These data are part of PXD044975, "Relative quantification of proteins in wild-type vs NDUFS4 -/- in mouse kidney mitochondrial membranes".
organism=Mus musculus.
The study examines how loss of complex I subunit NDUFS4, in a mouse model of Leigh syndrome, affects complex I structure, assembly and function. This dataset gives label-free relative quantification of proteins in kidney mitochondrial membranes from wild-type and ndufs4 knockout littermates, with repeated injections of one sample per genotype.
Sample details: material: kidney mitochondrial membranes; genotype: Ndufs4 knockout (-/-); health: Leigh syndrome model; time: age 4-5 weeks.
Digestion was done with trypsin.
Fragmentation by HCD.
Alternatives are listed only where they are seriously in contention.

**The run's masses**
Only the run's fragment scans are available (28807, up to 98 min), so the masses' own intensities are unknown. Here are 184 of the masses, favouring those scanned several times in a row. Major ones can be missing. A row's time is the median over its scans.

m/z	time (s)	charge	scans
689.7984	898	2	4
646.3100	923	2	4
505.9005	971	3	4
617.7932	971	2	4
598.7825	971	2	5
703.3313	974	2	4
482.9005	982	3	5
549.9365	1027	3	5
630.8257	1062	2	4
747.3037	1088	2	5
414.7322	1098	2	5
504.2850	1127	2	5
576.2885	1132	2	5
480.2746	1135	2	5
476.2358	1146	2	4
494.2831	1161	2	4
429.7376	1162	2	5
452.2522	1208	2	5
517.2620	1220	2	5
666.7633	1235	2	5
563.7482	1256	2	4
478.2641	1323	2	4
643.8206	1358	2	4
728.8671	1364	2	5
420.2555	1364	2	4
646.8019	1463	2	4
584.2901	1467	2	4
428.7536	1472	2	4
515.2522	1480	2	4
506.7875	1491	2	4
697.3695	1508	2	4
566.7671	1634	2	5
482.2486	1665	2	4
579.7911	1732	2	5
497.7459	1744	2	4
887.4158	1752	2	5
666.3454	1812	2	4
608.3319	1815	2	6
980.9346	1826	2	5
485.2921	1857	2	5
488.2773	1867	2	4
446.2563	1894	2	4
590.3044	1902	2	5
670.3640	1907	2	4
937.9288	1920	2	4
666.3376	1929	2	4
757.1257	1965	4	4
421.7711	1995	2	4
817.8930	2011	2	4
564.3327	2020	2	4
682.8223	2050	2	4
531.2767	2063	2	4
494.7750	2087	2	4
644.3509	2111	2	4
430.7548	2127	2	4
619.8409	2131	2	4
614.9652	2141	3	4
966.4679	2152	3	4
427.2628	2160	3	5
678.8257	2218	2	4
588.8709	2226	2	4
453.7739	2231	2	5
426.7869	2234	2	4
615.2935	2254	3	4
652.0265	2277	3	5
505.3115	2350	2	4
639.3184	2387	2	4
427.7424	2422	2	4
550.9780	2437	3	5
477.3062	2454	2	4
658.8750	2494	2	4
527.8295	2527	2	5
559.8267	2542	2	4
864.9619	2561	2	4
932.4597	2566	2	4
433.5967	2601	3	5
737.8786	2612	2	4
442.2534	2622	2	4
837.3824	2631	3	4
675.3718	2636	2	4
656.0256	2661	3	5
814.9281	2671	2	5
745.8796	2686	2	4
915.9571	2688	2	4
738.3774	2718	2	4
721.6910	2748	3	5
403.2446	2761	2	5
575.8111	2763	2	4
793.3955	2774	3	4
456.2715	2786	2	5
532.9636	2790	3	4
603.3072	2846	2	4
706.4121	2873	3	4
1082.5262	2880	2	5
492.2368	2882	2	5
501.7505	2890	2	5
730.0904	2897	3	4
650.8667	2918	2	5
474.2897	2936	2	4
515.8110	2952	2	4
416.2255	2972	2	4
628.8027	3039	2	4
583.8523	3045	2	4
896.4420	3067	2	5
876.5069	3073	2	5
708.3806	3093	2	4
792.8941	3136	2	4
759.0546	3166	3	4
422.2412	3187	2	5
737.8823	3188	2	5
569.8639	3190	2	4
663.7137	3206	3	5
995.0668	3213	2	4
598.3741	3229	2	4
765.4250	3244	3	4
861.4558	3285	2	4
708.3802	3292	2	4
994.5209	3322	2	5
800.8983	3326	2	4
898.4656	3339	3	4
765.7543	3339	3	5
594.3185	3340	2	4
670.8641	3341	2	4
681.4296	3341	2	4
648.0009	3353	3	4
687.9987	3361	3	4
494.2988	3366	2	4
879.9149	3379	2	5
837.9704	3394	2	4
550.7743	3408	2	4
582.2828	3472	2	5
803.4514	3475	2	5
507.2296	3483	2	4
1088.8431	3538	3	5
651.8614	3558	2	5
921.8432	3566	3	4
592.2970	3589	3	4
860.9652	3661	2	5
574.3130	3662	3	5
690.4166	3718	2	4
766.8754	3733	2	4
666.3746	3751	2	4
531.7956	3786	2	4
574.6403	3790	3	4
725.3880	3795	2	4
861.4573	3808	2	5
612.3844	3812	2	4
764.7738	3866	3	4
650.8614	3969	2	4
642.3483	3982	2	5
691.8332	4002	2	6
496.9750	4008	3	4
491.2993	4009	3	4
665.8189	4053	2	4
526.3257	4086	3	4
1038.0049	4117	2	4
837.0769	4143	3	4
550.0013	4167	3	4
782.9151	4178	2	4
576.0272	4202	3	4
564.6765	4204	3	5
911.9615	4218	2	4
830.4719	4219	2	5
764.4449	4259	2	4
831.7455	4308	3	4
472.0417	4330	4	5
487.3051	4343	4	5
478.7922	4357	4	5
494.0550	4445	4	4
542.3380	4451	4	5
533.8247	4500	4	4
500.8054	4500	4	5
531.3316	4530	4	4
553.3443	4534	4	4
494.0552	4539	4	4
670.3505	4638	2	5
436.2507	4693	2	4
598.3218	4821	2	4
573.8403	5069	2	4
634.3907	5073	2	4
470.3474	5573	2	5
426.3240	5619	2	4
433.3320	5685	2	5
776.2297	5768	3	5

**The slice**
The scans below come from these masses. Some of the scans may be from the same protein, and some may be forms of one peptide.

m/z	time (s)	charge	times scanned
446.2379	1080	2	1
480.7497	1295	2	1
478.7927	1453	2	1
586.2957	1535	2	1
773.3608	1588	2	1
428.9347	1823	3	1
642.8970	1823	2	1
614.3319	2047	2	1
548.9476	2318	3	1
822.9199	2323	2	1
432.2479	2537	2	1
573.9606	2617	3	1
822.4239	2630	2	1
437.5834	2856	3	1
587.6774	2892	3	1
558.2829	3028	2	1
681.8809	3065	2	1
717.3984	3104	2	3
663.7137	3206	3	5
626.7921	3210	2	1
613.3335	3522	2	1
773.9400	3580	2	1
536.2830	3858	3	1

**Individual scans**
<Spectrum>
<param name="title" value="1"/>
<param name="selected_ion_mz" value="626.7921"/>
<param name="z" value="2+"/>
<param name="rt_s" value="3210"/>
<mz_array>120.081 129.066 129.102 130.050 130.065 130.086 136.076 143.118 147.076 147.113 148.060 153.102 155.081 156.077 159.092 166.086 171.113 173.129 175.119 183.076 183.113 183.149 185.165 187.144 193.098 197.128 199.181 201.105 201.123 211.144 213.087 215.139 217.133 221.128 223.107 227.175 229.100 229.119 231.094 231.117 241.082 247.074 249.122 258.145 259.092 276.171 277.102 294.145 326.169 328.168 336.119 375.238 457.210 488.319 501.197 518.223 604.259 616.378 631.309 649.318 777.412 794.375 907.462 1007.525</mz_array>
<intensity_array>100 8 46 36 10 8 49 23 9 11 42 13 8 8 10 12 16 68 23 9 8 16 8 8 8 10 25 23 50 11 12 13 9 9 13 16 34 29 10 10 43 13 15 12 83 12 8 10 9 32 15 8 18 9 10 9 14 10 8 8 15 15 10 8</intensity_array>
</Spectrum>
Peak identities:
148.06,y1+
277.10,y2+
604.26,y5+
201.12,b2+
258.15,b3+
649.32,b6+
130.05,y1-H2O+
259.09,y2-H2O+
183.11,b2-H2O+
518.22,b5-H2O+
631.31,b6-H2O+
173.13,a2+
326.17,internal DLP
328.17,internal PMV
336.12,internal GYD
457.21,internal DLPM
136.08,imm. Y
Peptide candidates:
* SLGYDLPMVEE - 0.99

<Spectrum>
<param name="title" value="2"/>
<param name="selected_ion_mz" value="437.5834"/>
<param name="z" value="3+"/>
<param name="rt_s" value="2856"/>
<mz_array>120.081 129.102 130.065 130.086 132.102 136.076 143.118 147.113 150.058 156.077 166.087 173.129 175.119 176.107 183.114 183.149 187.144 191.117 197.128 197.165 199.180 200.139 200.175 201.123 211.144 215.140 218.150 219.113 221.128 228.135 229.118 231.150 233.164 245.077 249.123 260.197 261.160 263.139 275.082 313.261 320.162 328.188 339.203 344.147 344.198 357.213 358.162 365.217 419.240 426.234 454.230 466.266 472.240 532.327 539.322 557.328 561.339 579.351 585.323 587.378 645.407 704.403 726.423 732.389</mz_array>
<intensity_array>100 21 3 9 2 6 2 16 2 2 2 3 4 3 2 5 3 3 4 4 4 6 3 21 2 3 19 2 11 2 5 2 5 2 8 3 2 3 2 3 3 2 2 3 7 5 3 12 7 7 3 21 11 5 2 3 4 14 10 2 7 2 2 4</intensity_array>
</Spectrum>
Peak identities:
147.11,y1+
218.15,y2+
365.22,y3+
183.11,y3++
466.27,y4+
579.35,y5+
726.42,y6+
357.21,b3+
472.24,b4+
585.32,b5+
732.39,b6+
129.10,y1-H2O+
130.09,y1-NH3+
200.14,y2-H2O+
201.12,y2-NH3+
561.34,y5-H2O+
211.14,b2-NH3+
339.20,b3-H2O+
454.23,b4-H2O+
200.18,a2+
557.33,a5+
704.40,a6+
187.14,internal LT-CO
191.12,internal FA-CO
197.13,internal LT-H2O
215.14,internal LT
219.11,internal FA
221.13,internal TF-CO
229.12,internal VE
233.16,internal LF-CO
245.08,internal ED
249.12,internal TF
261.16,internal LF
320.16,internal TFA
344.15,internal VED
358.16,internal EDL
120.08,imm. F
Peptide candidates:
* KVEDLFLTFAK - 0.99

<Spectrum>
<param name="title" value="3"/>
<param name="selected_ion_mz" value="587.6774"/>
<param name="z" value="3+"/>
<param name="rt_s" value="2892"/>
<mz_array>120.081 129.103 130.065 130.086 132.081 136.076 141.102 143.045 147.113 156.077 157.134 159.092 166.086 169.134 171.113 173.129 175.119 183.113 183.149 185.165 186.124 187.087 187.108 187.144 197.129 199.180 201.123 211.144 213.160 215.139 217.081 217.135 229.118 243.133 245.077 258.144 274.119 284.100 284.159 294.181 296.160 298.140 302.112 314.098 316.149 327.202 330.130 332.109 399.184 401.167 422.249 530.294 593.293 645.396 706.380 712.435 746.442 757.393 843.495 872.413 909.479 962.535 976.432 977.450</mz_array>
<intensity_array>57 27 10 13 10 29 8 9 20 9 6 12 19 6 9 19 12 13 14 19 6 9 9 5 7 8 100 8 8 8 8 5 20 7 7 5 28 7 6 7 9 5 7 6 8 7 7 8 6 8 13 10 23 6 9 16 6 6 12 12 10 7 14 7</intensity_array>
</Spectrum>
Peak identities:
147.11,y1+
645.40,y6+
746.44,y7+
843.50,y8+
422.25,y8++
213.16,b2+
129.10,y1-H2O+
130.09,y1-NH3+
185.17,a2+
Peptide candidates:
* LVPPTPAEIPTAIQSVK - 0.90

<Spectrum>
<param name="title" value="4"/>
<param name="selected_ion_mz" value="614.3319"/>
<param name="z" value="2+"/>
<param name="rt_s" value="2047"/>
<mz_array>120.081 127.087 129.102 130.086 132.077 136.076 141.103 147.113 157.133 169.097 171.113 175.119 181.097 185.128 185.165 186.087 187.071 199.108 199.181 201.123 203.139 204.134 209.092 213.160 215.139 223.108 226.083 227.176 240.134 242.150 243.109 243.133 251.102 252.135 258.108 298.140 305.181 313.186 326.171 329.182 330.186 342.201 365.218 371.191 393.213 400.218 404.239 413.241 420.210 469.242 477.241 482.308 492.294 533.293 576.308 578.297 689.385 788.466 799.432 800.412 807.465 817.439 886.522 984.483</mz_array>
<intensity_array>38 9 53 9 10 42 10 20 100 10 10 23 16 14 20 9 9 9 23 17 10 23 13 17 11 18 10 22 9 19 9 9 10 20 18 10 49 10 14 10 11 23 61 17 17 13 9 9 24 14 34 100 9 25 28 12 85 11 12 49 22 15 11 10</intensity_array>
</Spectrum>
Peak identities:
147.11,y1+
204.13,y2+
305.18,y3+
420.21,y4+
533.29,y5+
689.39,y7+
817.44,y8+
298.14,b3+
129.10,y1-H2O+
130.09,y1-NH3+
799.43,y8-H2O+
800.41,y8-NH3+
400.22,y8-H2O++
209.09,b2-H2O+
393.21,b4-H2O+
578.30,b6-H2O+
199.11,a2+
313.19,internal AIQ
Peptide candidates:
* EPAIQGVLDTGK - 0.99

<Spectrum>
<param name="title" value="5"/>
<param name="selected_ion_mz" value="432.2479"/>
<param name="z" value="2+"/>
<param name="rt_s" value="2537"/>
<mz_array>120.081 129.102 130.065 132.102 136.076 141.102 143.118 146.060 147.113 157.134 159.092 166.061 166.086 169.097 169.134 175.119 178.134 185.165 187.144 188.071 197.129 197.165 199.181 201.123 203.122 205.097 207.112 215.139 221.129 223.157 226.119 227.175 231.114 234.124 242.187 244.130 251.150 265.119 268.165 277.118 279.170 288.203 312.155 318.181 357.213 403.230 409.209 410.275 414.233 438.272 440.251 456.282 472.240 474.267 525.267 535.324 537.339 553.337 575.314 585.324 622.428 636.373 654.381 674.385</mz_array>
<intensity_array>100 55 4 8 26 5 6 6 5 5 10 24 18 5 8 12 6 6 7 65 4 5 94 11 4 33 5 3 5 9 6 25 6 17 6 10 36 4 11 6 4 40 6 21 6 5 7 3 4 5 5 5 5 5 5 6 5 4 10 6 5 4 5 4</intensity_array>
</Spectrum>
Peak identities:
132.10,y1+
279.17,y2+
357.21,b3+
472.24,b4+
585.32,b5+
120.08,imm. F
Peptide candidates:
* KVEDLFL - 0.45

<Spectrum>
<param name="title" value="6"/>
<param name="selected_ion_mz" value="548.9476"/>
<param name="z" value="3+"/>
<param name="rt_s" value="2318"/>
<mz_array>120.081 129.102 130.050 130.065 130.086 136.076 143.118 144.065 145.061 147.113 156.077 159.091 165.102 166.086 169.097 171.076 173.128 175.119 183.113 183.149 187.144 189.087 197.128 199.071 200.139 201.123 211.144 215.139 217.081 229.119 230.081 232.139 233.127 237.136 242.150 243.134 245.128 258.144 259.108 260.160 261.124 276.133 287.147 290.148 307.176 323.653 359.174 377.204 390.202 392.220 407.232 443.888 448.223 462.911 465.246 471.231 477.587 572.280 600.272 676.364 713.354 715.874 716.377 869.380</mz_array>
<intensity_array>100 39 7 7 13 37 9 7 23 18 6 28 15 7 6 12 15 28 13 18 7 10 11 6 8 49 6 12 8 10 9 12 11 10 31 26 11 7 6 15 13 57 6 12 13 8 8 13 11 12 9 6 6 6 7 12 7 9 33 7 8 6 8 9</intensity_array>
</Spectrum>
Peak identities:
147.11,y1+
377.20,y3+
676.36,y5+
471.23,b4+
600.27,b5+
713.35,b6+
129.10,y1-H2O+
130.09,y1-NH3+
258.14,y2-H2O+
237.14,y4-NH3++
572.28,a5+
159.09,imm. W
Peptide candidates:
* REANELQQWITEK - 0.99

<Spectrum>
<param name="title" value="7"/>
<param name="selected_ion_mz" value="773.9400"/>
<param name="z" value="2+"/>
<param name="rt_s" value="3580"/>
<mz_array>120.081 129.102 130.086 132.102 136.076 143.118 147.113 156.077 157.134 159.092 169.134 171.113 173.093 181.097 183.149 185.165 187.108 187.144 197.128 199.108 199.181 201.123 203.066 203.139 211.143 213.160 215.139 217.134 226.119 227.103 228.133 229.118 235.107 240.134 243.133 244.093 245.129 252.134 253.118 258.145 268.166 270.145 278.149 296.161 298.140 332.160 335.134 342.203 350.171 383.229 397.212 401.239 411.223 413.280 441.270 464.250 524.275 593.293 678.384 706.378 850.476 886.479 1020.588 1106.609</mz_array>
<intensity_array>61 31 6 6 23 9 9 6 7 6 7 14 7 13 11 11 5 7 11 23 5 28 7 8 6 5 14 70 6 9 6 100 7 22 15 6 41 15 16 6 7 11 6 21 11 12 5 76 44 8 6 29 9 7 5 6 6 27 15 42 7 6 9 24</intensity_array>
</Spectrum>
Peak identities:
132.10,y1+
203.14,y2+
401.24,y4+
1106.61,y11+
229.12,b2+
342.20,b3+
441.27,b4+
383.23,y4-H2O+
201.12,a2+
252.13,internal TPA-H2O
270.15,internal TPA
278.15,internal PPT-H2O
296.16,internal PPT
298.14,internal PAE
411.22,internal PAEI
464.25,internal PPTPA
593.29,internal PPTPAE
Peptide candidates:
* VELVPPTPAEIPTAI - 0.80

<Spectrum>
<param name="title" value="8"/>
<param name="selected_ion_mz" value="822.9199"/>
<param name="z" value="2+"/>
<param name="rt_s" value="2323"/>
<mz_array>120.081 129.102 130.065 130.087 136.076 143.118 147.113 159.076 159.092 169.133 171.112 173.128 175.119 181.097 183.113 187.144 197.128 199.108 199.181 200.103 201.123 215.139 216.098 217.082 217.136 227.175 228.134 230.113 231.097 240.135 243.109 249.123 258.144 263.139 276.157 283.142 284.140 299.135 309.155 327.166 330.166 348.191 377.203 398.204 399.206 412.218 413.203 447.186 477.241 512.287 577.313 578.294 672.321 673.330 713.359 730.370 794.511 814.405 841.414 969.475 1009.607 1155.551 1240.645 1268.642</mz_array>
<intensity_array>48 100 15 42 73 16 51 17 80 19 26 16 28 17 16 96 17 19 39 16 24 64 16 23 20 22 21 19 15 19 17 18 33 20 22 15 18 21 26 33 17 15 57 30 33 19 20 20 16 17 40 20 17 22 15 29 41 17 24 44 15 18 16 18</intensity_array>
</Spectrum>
The same neutral mass as scan 6, at another charge and at about the same time. The peaks in common include scan 6's b6+, y1+ and y3+.
Peak identities:
147.11,y1+
276.16,y2+
377.20,y3+
713.36,b6+
841.41,b7+
969.48,b8+
1155.55,b9+
1268.64,b10+
129.10,y1-H2O+
130.09,y1-NH3+
258.14,y2-H2O+
1240.65,a10+
814.41,precursor-NH3++
159.09,imm. W
Peptide candidates:
* REANELQQWITEK - 0.99

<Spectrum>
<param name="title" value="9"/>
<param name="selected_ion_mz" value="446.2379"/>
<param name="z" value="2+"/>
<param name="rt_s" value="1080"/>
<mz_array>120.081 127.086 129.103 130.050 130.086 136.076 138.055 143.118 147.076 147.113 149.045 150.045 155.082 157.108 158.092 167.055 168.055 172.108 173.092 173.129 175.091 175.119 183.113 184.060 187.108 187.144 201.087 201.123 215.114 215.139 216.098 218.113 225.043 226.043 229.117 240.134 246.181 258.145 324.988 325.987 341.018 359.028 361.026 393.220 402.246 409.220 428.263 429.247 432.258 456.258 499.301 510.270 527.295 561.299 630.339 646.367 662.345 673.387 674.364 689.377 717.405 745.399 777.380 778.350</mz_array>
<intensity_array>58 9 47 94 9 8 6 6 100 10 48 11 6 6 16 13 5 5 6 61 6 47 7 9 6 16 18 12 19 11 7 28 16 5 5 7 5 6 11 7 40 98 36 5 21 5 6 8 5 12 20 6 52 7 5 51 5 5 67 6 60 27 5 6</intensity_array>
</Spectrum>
Peak identities:
147.08,y1+
218.11,y2+
527.30,b4+
674.36,b5+
745.40,b6+
130.05,y1-NH3+
201.09,y2-NH3+
510.27,b4-NH3+
499.30,a4+
646.37,a5+
717.41,a6+
120.08,imm. F
Peptide candidates:
* LRQEFAQ - 0.70

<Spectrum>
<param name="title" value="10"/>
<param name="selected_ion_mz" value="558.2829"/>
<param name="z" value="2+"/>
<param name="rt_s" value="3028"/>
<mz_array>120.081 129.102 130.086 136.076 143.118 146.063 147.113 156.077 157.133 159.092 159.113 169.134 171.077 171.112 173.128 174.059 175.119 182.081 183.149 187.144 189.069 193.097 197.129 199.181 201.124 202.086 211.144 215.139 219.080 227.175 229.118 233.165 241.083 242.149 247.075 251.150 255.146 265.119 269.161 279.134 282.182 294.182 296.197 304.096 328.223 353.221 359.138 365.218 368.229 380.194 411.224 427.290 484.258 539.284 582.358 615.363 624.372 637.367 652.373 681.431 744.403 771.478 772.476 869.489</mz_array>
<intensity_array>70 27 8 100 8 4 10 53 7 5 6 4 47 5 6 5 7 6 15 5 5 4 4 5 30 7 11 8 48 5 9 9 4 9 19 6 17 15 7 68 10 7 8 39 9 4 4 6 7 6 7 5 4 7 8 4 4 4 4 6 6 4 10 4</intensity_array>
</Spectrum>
Peak identities:
156.08,y1+
255.15,y2+
368.23,y3+
582.36,y5+
681.43,y6+
869.49,y8+
247.08,b2+
304.10,b3+
219.08,a2+
328.22,internal TIL
427.29,internal VTIL
Peptide candidates:
* DMGMVTILVH - 0.99

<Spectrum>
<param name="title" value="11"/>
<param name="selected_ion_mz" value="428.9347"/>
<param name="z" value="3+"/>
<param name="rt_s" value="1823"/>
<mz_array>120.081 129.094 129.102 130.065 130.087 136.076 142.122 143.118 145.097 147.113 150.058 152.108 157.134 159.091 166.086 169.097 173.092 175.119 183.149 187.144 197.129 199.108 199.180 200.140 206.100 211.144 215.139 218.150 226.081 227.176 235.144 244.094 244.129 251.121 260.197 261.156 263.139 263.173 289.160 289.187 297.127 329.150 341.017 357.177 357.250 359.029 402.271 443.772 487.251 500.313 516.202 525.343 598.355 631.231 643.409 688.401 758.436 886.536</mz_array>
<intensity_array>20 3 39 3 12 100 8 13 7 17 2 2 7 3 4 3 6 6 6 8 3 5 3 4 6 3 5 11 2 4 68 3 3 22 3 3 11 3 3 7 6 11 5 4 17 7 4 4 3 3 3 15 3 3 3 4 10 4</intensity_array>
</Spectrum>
Peak identities:
147.11,y1+
218.15,y2+
289.19,y3+
145.10,y3++
402.27,y4+
643.41,y6+
758.44,y7+
886.54,y8+
443.77,y8++
500.31,y9++
215.14,b2+
129.10,y1-H2O+
130.09,y1-NH3+
200.14,y2-H2O+
197.13,b2-H2O+
187.14,a2+
Peptide candidates:
* ITALKDQLLAAK - 0.99

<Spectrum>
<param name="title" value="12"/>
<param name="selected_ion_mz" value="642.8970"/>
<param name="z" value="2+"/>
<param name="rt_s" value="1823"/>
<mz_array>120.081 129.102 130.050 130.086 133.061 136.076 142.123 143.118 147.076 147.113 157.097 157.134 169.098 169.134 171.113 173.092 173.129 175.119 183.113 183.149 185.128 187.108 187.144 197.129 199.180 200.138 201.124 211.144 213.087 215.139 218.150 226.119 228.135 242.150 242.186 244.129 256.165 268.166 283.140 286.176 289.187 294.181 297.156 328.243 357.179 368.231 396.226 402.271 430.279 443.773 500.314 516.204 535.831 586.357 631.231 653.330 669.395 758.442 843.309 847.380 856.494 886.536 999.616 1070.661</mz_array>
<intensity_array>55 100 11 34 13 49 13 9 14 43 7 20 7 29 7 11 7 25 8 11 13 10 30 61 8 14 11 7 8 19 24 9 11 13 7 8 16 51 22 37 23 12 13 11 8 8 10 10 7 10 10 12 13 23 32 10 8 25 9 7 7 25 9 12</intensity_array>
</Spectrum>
The same neutral mass as scan 11, at another charge and at about the same time. The peaks in common include that scan's y1+, y2+, y3+, y4+, y7+, y8+, y8++ and y9++.
Peak identities:
147.11,y1+
218.15,y2+
289.19,y3+
402.27,y4+
758.44,y7+
886.54,y8+
443.77,y8++
999.62,y9+
500.31,y9++
1070.66,y10+
535.83,y10++
586.36,y11++
215.14,b2+
286.18,b3+
129.10,y1-H2O+
130.09,y1-NH3+
200.14,y2-H2O+
201.12,y2-NH3+
197.13,b2-H2O+
268.17,b3-H2O+
187.14,a2+
157.13,internal AL-CO
173.09,internal TA
185.13,internal AL
242.15,internal QL
242.19,internal LK
244.13,internal KD
256.17,internal LAA
357.18,internal DQL
Peptide candidates:
* ITALKDQLLAAK - 0.99

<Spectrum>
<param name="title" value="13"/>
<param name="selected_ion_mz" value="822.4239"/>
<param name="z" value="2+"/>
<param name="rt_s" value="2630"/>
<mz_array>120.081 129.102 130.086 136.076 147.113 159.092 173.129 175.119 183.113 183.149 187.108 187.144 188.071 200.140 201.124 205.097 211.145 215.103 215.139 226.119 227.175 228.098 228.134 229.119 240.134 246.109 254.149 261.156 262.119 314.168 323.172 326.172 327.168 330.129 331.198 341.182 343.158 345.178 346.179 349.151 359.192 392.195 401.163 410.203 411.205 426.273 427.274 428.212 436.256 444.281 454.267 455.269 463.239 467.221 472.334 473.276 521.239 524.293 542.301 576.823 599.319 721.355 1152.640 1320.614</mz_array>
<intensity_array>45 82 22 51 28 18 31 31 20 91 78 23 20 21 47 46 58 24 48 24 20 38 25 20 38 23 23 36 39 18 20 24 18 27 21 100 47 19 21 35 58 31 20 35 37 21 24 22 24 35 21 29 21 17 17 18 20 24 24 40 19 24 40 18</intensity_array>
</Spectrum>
Peak identities:
147.11,y1+
261.16,y2+
392.20,y3+
521.24,y4+
721.36,y6+
1320.61,y11+
211.15,b2+
129.10,y1-H2O+
130.09,y1-NH3+
183.15,a2+
Peptide candidates:
* LPIDENQLSLEMNK - 0.85

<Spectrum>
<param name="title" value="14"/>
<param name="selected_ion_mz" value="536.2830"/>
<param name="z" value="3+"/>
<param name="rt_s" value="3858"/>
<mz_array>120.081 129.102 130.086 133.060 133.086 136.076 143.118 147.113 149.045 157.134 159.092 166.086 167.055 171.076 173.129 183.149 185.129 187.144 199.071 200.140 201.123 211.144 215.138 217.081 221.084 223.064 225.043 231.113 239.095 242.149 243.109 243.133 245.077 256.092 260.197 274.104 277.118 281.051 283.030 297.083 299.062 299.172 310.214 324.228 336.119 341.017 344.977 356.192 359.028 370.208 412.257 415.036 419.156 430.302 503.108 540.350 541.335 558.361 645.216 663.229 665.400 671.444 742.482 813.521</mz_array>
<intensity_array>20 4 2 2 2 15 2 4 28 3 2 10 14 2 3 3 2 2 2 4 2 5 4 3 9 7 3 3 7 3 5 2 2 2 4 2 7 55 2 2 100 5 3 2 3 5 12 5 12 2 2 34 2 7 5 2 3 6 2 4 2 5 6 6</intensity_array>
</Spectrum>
Peak identities:
147.11,y1+
260.20,y2+
187.14,y3++
430.30,y4+
558.36,y5+
671.44,y6+
742.48,y7+
813.52,y8+
245.08,b2+
129.10,y1-H2O+
130.09,y1-NH3+
541.34,y5-NH3+
663.23,b6-H2O+
217.08,a2+
136.08,imm. Y
Peptide candidates:
* EDYGDTLAAIQGLLK - 0.90

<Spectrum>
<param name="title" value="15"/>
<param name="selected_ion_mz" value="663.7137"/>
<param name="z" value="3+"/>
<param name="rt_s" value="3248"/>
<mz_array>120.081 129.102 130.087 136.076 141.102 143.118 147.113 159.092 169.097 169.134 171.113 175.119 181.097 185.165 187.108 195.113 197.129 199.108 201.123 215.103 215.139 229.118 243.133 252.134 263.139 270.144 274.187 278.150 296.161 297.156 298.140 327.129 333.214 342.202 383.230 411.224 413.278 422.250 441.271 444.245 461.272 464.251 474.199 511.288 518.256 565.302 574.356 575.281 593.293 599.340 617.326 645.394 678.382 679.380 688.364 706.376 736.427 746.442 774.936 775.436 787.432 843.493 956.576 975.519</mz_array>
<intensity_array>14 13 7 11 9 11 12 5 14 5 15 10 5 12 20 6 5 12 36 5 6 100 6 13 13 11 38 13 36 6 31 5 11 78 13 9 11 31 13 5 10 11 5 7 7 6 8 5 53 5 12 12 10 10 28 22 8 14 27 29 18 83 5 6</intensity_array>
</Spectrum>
Compared with scan 3, the neutral mass is about 228.11 Da heavier. Shared peaks include that scan's y1+, y6+, y7+, y8+ and y8++. Moved by the same mass: scan 3's b2+ to 441.27 (b4+ here).
Peak identities:
147.11,y1+
333.21,y3+
461.27,y4+
574.36,y5+
645.39,y6+
746.44,y7+
843.49,y8+
422.25,y8++
956.58,y9+
774.94,y15++
229.12,b2+
342.20,b3+
441.27,b4+
736.43,b7+
129.10,y1-H2O+
130.09,y1-NH3+
444.25,y4-NH3+
201.12,a2+
413.28,a4+
141.10,internal PA-CO
169.10,internal PA
169.13,internal VP-CO
171.11,internal PT-CO
181.10,internal PT-H2O
187.11,internal SV
195.11,internal PP
197.13,internal VP
199.11,internal PT
215.14,internal EL-CO
243.13,internal EL
252.13,internal TPA-H2O
270.14,internal TPA
278.15,internal PPT-H2O
296.16,internal PPT
298.14,internal PAE
383.23,internal IPTA
411.22,internal PAEI
464.25,internal PPTPA
511.29,internal PTAIQ
593.29,internal PPTPAE
775.44,y15++ isotope
Peptide candidates:
* VELVPPTPAEIPTAIQSVK - 0.99

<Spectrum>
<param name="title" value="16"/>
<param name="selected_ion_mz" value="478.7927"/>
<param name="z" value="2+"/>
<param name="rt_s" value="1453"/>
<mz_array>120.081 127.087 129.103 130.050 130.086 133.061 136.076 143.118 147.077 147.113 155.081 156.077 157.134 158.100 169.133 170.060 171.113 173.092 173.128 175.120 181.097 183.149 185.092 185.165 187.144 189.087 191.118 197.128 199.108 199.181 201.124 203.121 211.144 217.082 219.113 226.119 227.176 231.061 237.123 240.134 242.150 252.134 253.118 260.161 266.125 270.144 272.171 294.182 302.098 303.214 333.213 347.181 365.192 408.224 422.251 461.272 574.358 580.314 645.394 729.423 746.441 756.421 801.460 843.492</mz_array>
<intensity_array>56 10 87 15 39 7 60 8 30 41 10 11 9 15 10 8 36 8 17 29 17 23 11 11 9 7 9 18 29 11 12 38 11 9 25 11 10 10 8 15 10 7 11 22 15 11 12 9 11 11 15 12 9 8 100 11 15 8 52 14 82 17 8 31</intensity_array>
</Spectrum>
Compared with scan 3, the neutral mass is about 804.44 Da lighter. Shared peaks include that scan's y1+, y6+, y7+, y8+ and y8++.
Peak identities:
147.11,y1+
333.21,y3+
461.27,y4+
574.36,y5+
645.39,y6+
746.44,y7+
843.49,y8+
422.25,y8++
211.14,b2+
129.10,y1-H2O+
130.09,y1-NH3+
294.18,b3-H2O+
183.15,a2+
252.13,internal PTA-H2O
270.14,internal PTA
Peptide candidates:
* IPTAIQSVK - 0.99

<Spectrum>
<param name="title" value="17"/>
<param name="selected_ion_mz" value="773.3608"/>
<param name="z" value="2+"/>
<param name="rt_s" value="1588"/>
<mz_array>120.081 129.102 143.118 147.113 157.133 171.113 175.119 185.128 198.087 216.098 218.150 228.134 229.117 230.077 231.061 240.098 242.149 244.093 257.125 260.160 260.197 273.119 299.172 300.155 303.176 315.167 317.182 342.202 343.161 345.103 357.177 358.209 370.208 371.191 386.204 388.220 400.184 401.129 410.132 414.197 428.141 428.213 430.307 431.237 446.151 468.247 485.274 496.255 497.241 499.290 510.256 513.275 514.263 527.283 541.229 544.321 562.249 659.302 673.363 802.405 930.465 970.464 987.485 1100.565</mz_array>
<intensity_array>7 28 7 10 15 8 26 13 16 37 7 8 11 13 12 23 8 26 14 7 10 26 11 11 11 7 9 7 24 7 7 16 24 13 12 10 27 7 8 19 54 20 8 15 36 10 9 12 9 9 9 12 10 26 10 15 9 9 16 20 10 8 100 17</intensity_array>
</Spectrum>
Peak identities:
175.12,y1+
303.18,y2+
431.24,y3+
544.32,y4+
673.36,y5+
802.41,y6+
930.47,y7+
987.49,y8+
1100.57,y9+
231.06,b2+
345.10,b3+
446.15,b4+
970.46,y8-NH3+
428.14,b4-H2O+
541.23,b5-H2O+
299.17,internal IGQ
370.21,internal IQQ
371.19,internal EIQ
386.20,internal NTIG
428.21,internal IGQE
Peptide candidates:
* DDNTIGQEEIQQR - 0.99

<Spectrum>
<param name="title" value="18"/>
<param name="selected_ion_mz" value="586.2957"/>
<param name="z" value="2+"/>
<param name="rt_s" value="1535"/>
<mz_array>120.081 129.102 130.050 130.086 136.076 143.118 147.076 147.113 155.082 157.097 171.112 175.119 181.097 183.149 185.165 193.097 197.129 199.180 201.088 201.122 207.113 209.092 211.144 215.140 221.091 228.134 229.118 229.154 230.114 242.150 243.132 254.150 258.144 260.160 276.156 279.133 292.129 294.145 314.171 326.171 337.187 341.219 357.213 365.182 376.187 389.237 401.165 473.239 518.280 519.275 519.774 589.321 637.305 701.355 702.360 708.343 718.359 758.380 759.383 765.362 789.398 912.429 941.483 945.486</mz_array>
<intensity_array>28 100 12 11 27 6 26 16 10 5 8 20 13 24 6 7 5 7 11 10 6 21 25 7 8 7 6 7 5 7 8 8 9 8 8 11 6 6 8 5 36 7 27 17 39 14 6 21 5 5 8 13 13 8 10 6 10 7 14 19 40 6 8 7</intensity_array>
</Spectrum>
Peak identities:
147.11,y1+
276.16,y2+
389.24,y3+
518.28,y4+
589.32,y5+
718.36,y6+
789.40,y7+
945.49,y9+
129.10,y1-H2O+
130.09,y1-NH3+
258.14,y2-H2O+
209.09,b2-H2O+
365.18,b4-H2O+
228.13,internal GVA
254.15,internal PGV
314.17,internal AEL
401.17,internal AEAE
Peptide candidates:
* EPGVAEAELEK - 0.99

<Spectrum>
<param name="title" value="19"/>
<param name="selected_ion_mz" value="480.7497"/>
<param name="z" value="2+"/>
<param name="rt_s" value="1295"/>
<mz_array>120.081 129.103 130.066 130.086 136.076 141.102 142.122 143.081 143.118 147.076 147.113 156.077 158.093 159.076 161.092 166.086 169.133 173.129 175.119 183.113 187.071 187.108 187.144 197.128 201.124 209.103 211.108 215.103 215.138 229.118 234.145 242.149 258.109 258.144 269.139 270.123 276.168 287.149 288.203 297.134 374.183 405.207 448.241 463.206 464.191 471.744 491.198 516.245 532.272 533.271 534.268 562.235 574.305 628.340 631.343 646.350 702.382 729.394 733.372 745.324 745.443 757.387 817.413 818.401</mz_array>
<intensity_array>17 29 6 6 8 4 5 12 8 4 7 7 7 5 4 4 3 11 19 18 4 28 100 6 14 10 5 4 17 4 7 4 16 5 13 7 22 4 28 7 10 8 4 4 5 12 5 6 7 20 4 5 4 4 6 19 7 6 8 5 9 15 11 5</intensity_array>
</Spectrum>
Peak identities:
175.12,y1+
276.17,y2+
405.21,y3+
533.27,y4+
646.35,y5+
158.09,y1-NH3+
516.25,y4-NH3+
628.34,y5-H2O+
297.13,b2-H2O+
287.15,a2+
471.74,precursor-H2O++
Peptide candidates:
* QWIQETR - 0.99

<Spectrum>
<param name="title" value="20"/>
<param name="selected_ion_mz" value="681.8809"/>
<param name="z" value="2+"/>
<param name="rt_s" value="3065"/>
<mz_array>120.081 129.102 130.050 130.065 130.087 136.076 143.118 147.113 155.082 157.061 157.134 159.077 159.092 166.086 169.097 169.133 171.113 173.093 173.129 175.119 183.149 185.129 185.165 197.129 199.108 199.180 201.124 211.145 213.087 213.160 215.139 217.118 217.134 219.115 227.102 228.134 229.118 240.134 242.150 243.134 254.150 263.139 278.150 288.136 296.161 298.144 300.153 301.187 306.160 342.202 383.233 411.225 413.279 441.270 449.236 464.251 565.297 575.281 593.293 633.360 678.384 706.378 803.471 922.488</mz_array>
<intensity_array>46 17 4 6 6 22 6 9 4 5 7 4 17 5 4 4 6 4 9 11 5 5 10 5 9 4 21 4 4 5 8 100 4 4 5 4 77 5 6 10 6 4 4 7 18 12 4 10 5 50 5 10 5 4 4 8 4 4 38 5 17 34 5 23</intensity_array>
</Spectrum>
Peak identities:
217.12,y2+
922.49,y9+
229.12,b2+
342.20,b3+
441.27,b4+
199.11,y2-H2O+
201.12,a2+
413.28,a4+
278.15,internal PPT-H2O
296.16,internal PPT
411.23,internal PAEI
464.25,internal PPTPA
593.29,internal PPTPAE
Peptide candidates:
* VELVPPTPAEIPT - 0.35

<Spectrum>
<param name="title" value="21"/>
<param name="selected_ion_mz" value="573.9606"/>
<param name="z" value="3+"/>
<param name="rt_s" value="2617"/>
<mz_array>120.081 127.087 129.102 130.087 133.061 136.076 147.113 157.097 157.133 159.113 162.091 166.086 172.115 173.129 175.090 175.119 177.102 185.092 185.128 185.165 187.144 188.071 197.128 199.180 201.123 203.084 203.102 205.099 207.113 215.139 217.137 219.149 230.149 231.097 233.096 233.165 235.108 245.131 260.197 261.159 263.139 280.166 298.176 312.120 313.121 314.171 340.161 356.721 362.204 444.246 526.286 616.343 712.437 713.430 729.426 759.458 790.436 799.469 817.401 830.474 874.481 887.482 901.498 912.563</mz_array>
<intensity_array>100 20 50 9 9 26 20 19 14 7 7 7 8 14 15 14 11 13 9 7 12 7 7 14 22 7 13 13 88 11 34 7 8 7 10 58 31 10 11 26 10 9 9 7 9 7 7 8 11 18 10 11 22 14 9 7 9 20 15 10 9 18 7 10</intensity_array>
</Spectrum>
Peak identities:
147.11,y1+
260.20,y2+
187.14,y3++
759.46,y7+
874.48,y8+
231.10,b2+
129.10,y1-H2O+
130.09,y1-NH3+
203.10,a2+
Peptide candidates:
* TEDKGDSLDSVEALIK - 0.85

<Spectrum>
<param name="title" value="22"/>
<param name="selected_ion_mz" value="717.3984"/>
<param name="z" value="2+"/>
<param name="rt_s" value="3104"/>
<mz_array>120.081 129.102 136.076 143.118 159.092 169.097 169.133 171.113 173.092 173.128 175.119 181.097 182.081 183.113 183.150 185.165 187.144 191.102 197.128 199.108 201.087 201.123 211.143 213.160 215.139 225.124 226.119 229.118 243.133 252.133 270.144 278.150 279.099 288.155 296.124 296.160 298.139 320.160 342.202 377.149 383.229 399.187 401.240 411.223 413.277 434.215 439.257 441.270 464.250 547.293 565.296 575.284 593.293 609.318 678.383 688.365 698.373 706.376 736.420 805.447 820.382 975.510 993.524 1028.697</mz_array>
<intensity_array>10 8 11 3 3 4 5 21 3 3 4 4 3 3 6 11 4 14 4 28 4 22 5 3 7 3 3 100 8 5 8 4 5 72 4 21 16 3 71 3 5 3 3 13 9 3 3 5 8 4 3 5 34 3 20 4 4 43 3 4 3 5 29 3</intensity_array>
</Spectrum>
Relative to scan 15, this peptide measures about 555.34 Da lighter. Shared peaks include scan 15's b2+, b3+, b4+ and b7+. Moved by the same mass: that scan's y7+ to 191.10 (y2+ here), y8+ to 288.16 (y3+ here), y9+ to 401.24 (y4+ here).
Peak identities:
191.10,y2+
288.16,y3+
401.24,y4+
698.37,y7+
993.52,y10+
229.12,b2+
342.20,b3+
441.27,b4+
736.42,b7+
173.09,y2-H2O+
270.14,y3-H2O+
383.23,y4-H2O+
975.51,y10-H2O+
201.12,a2+
413.28,a4+
169.10,internal PA
169.13,internal VP-CO
171.11,internal PT-CO
181.10,internal PT-H2O
183.15,internal IP-CO
185.17,internal LV-CO
197.13,internal VP
199.11,internal PT
201.09,internal AE
211.14,internal IP
213.16,internal LV
215.14,internal EL-CO
225.12,internal EL-H2O
243.13,internal EL
278.15,internal PPT-H2O
296.16,internal PPT
298.14,internal PAE
399.19,internal TPAE
411.22,internal PAEI
439.26,internal ELVP
464.25,internal PPTPA
593.29,internal PPTPAE
Peptide candidates:
* VELVPPTPAEIPTA - 0.99

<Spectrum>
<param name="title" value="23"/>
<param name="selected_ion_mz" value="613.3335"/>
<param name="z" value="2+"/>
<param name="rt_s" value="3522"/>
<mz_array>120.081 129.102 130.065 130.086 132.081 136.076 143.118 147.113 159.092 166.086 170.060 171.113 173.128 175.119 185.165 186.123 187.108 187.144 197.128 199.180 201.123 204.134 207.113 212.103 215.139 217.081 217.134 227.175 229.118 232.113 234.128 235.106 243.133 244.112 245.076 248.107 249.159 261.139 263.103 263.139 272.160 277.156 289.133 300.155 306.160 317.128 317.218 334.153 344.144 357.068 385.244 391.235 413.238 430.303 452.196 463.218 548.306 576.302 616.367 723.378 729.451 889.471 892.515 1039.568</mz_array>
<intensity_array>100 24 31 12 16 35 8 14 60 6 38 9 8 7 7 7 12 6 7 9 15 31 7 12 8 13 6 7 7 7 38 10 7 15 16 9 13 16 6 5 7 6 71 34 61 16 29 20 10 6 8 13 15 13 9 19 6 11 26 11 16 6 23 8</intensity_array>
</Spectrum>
Peak identities:
147.11,y1+
204.13,y2+
317.22,y3+
430.30,y4+
616.37,y6+
729.45,y7+
892.52,y8+
334.15,b2+
129.10,y1-H2O+
130.09,y1-NH3+
186.12,y2-H2O+
187.11,y2-NH3+
306.16,a2+
143.12,internal IG-CO
171.11,internal IG
199.18,internal II-CO
215.14,internal EI-CO
227.18,internal II
243.13,internal EI
249.16,internal YI-CO
277.16,internal YI
300.16,internal IGE
413.24,internal IGEI
463.22,internal YIGE
120.08,imm. F
136.08,imm. Y
159.09,imm. W
Peptide candidates:
* WFYIGEIIGK - 0.99

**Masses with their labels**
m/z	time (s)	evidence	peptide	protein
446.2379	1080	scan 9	LRQEFAQ (uncertain)	Sptan1, if the peptide is right
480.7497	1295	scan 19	QWIQETR	Sptan1 (or a close relative)
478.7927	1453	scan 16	IPTAIQSVK	Atp5mg
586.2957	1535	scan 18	EPGVAEAELEK	Ephx2
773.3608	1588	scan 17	DDNTIGQEEIQQR	Sptan1
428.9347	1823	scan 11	ITALKDQLLAAK	Sptan1
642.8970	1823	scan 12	ITALKDQLLAAK	Sptan1
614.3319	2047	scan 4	EPAIQGVLDTGK	Sptan1
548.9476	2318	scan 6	REANELQQWITEK	Sptan1
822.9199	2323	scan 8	REANELQQWITEK	Sptan1
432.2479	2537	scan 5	KVEDLFL (only a guess)	Sptan1, if the peptide is right
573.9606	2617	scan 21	TEDKGDSLDSVEALIK	Sptan1
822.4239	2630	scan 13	LPIDENQLSLEMNK	Mme
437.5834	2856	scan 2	KVEDLFLTFAK	Sptan1
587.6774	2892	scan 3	LVPPTPAEIPTAIQSVK	Atp5mg
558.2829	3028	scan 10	DMGMVTILVH	Ephx2
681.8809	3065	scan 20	VELVPPTPAEIPT (only a guess)	Atp5mg, if the peptide is right
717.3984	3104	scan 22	VELVPPTPAEIPTA	Atp5mg
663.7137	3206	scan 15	VELVPPTPAEIPTAIQSVK	Atp5mg
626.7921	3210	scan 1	SLGYDLPMVEE	Sptan1
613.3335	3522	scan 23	WFYIGEIIGK	Atp5mg
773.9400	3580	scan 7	VELVPPTPAEIPTAI (uncertain)	Atp5mg, if the peptide is right
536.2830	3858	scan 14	EDYGDTLAAIQGLLK	Sptan1

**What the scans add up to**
- Scans 1, 2, 4, 6, 8, 11, 12, 14, 17, 19 and 21: 9 peptides of Spectrin alpha chain, non-erythrocytic 1 (Sptan1, P16546). These scans cover residues 1098-1110, 1470-1485, 1817-1828, 1832-1844, 1896-1910, 2036-2047, 2088-2098, 2219-2225 and 2354-2364 of its 2472 residues. 1 of the peptides could also come from a close relative. Scans 5 and 9 may belong here too.
- Scans 3, 15, 16, 22 and 23: 5 peptides of ATP synthase F(0) complex subunit g, mitochondrial (Atp5mg, Q9CPQ8). These scans cover residues 36-54 and 86-95 of its 103 residues. Scans 7 and 20 may belong here too.
- Scans 10 and 18: 2 peptides of Bifunctional epoxide hydrolase 2 (Ephx2, P34914). These scans cover residues 195-204 and 387-397 of its 554 residues.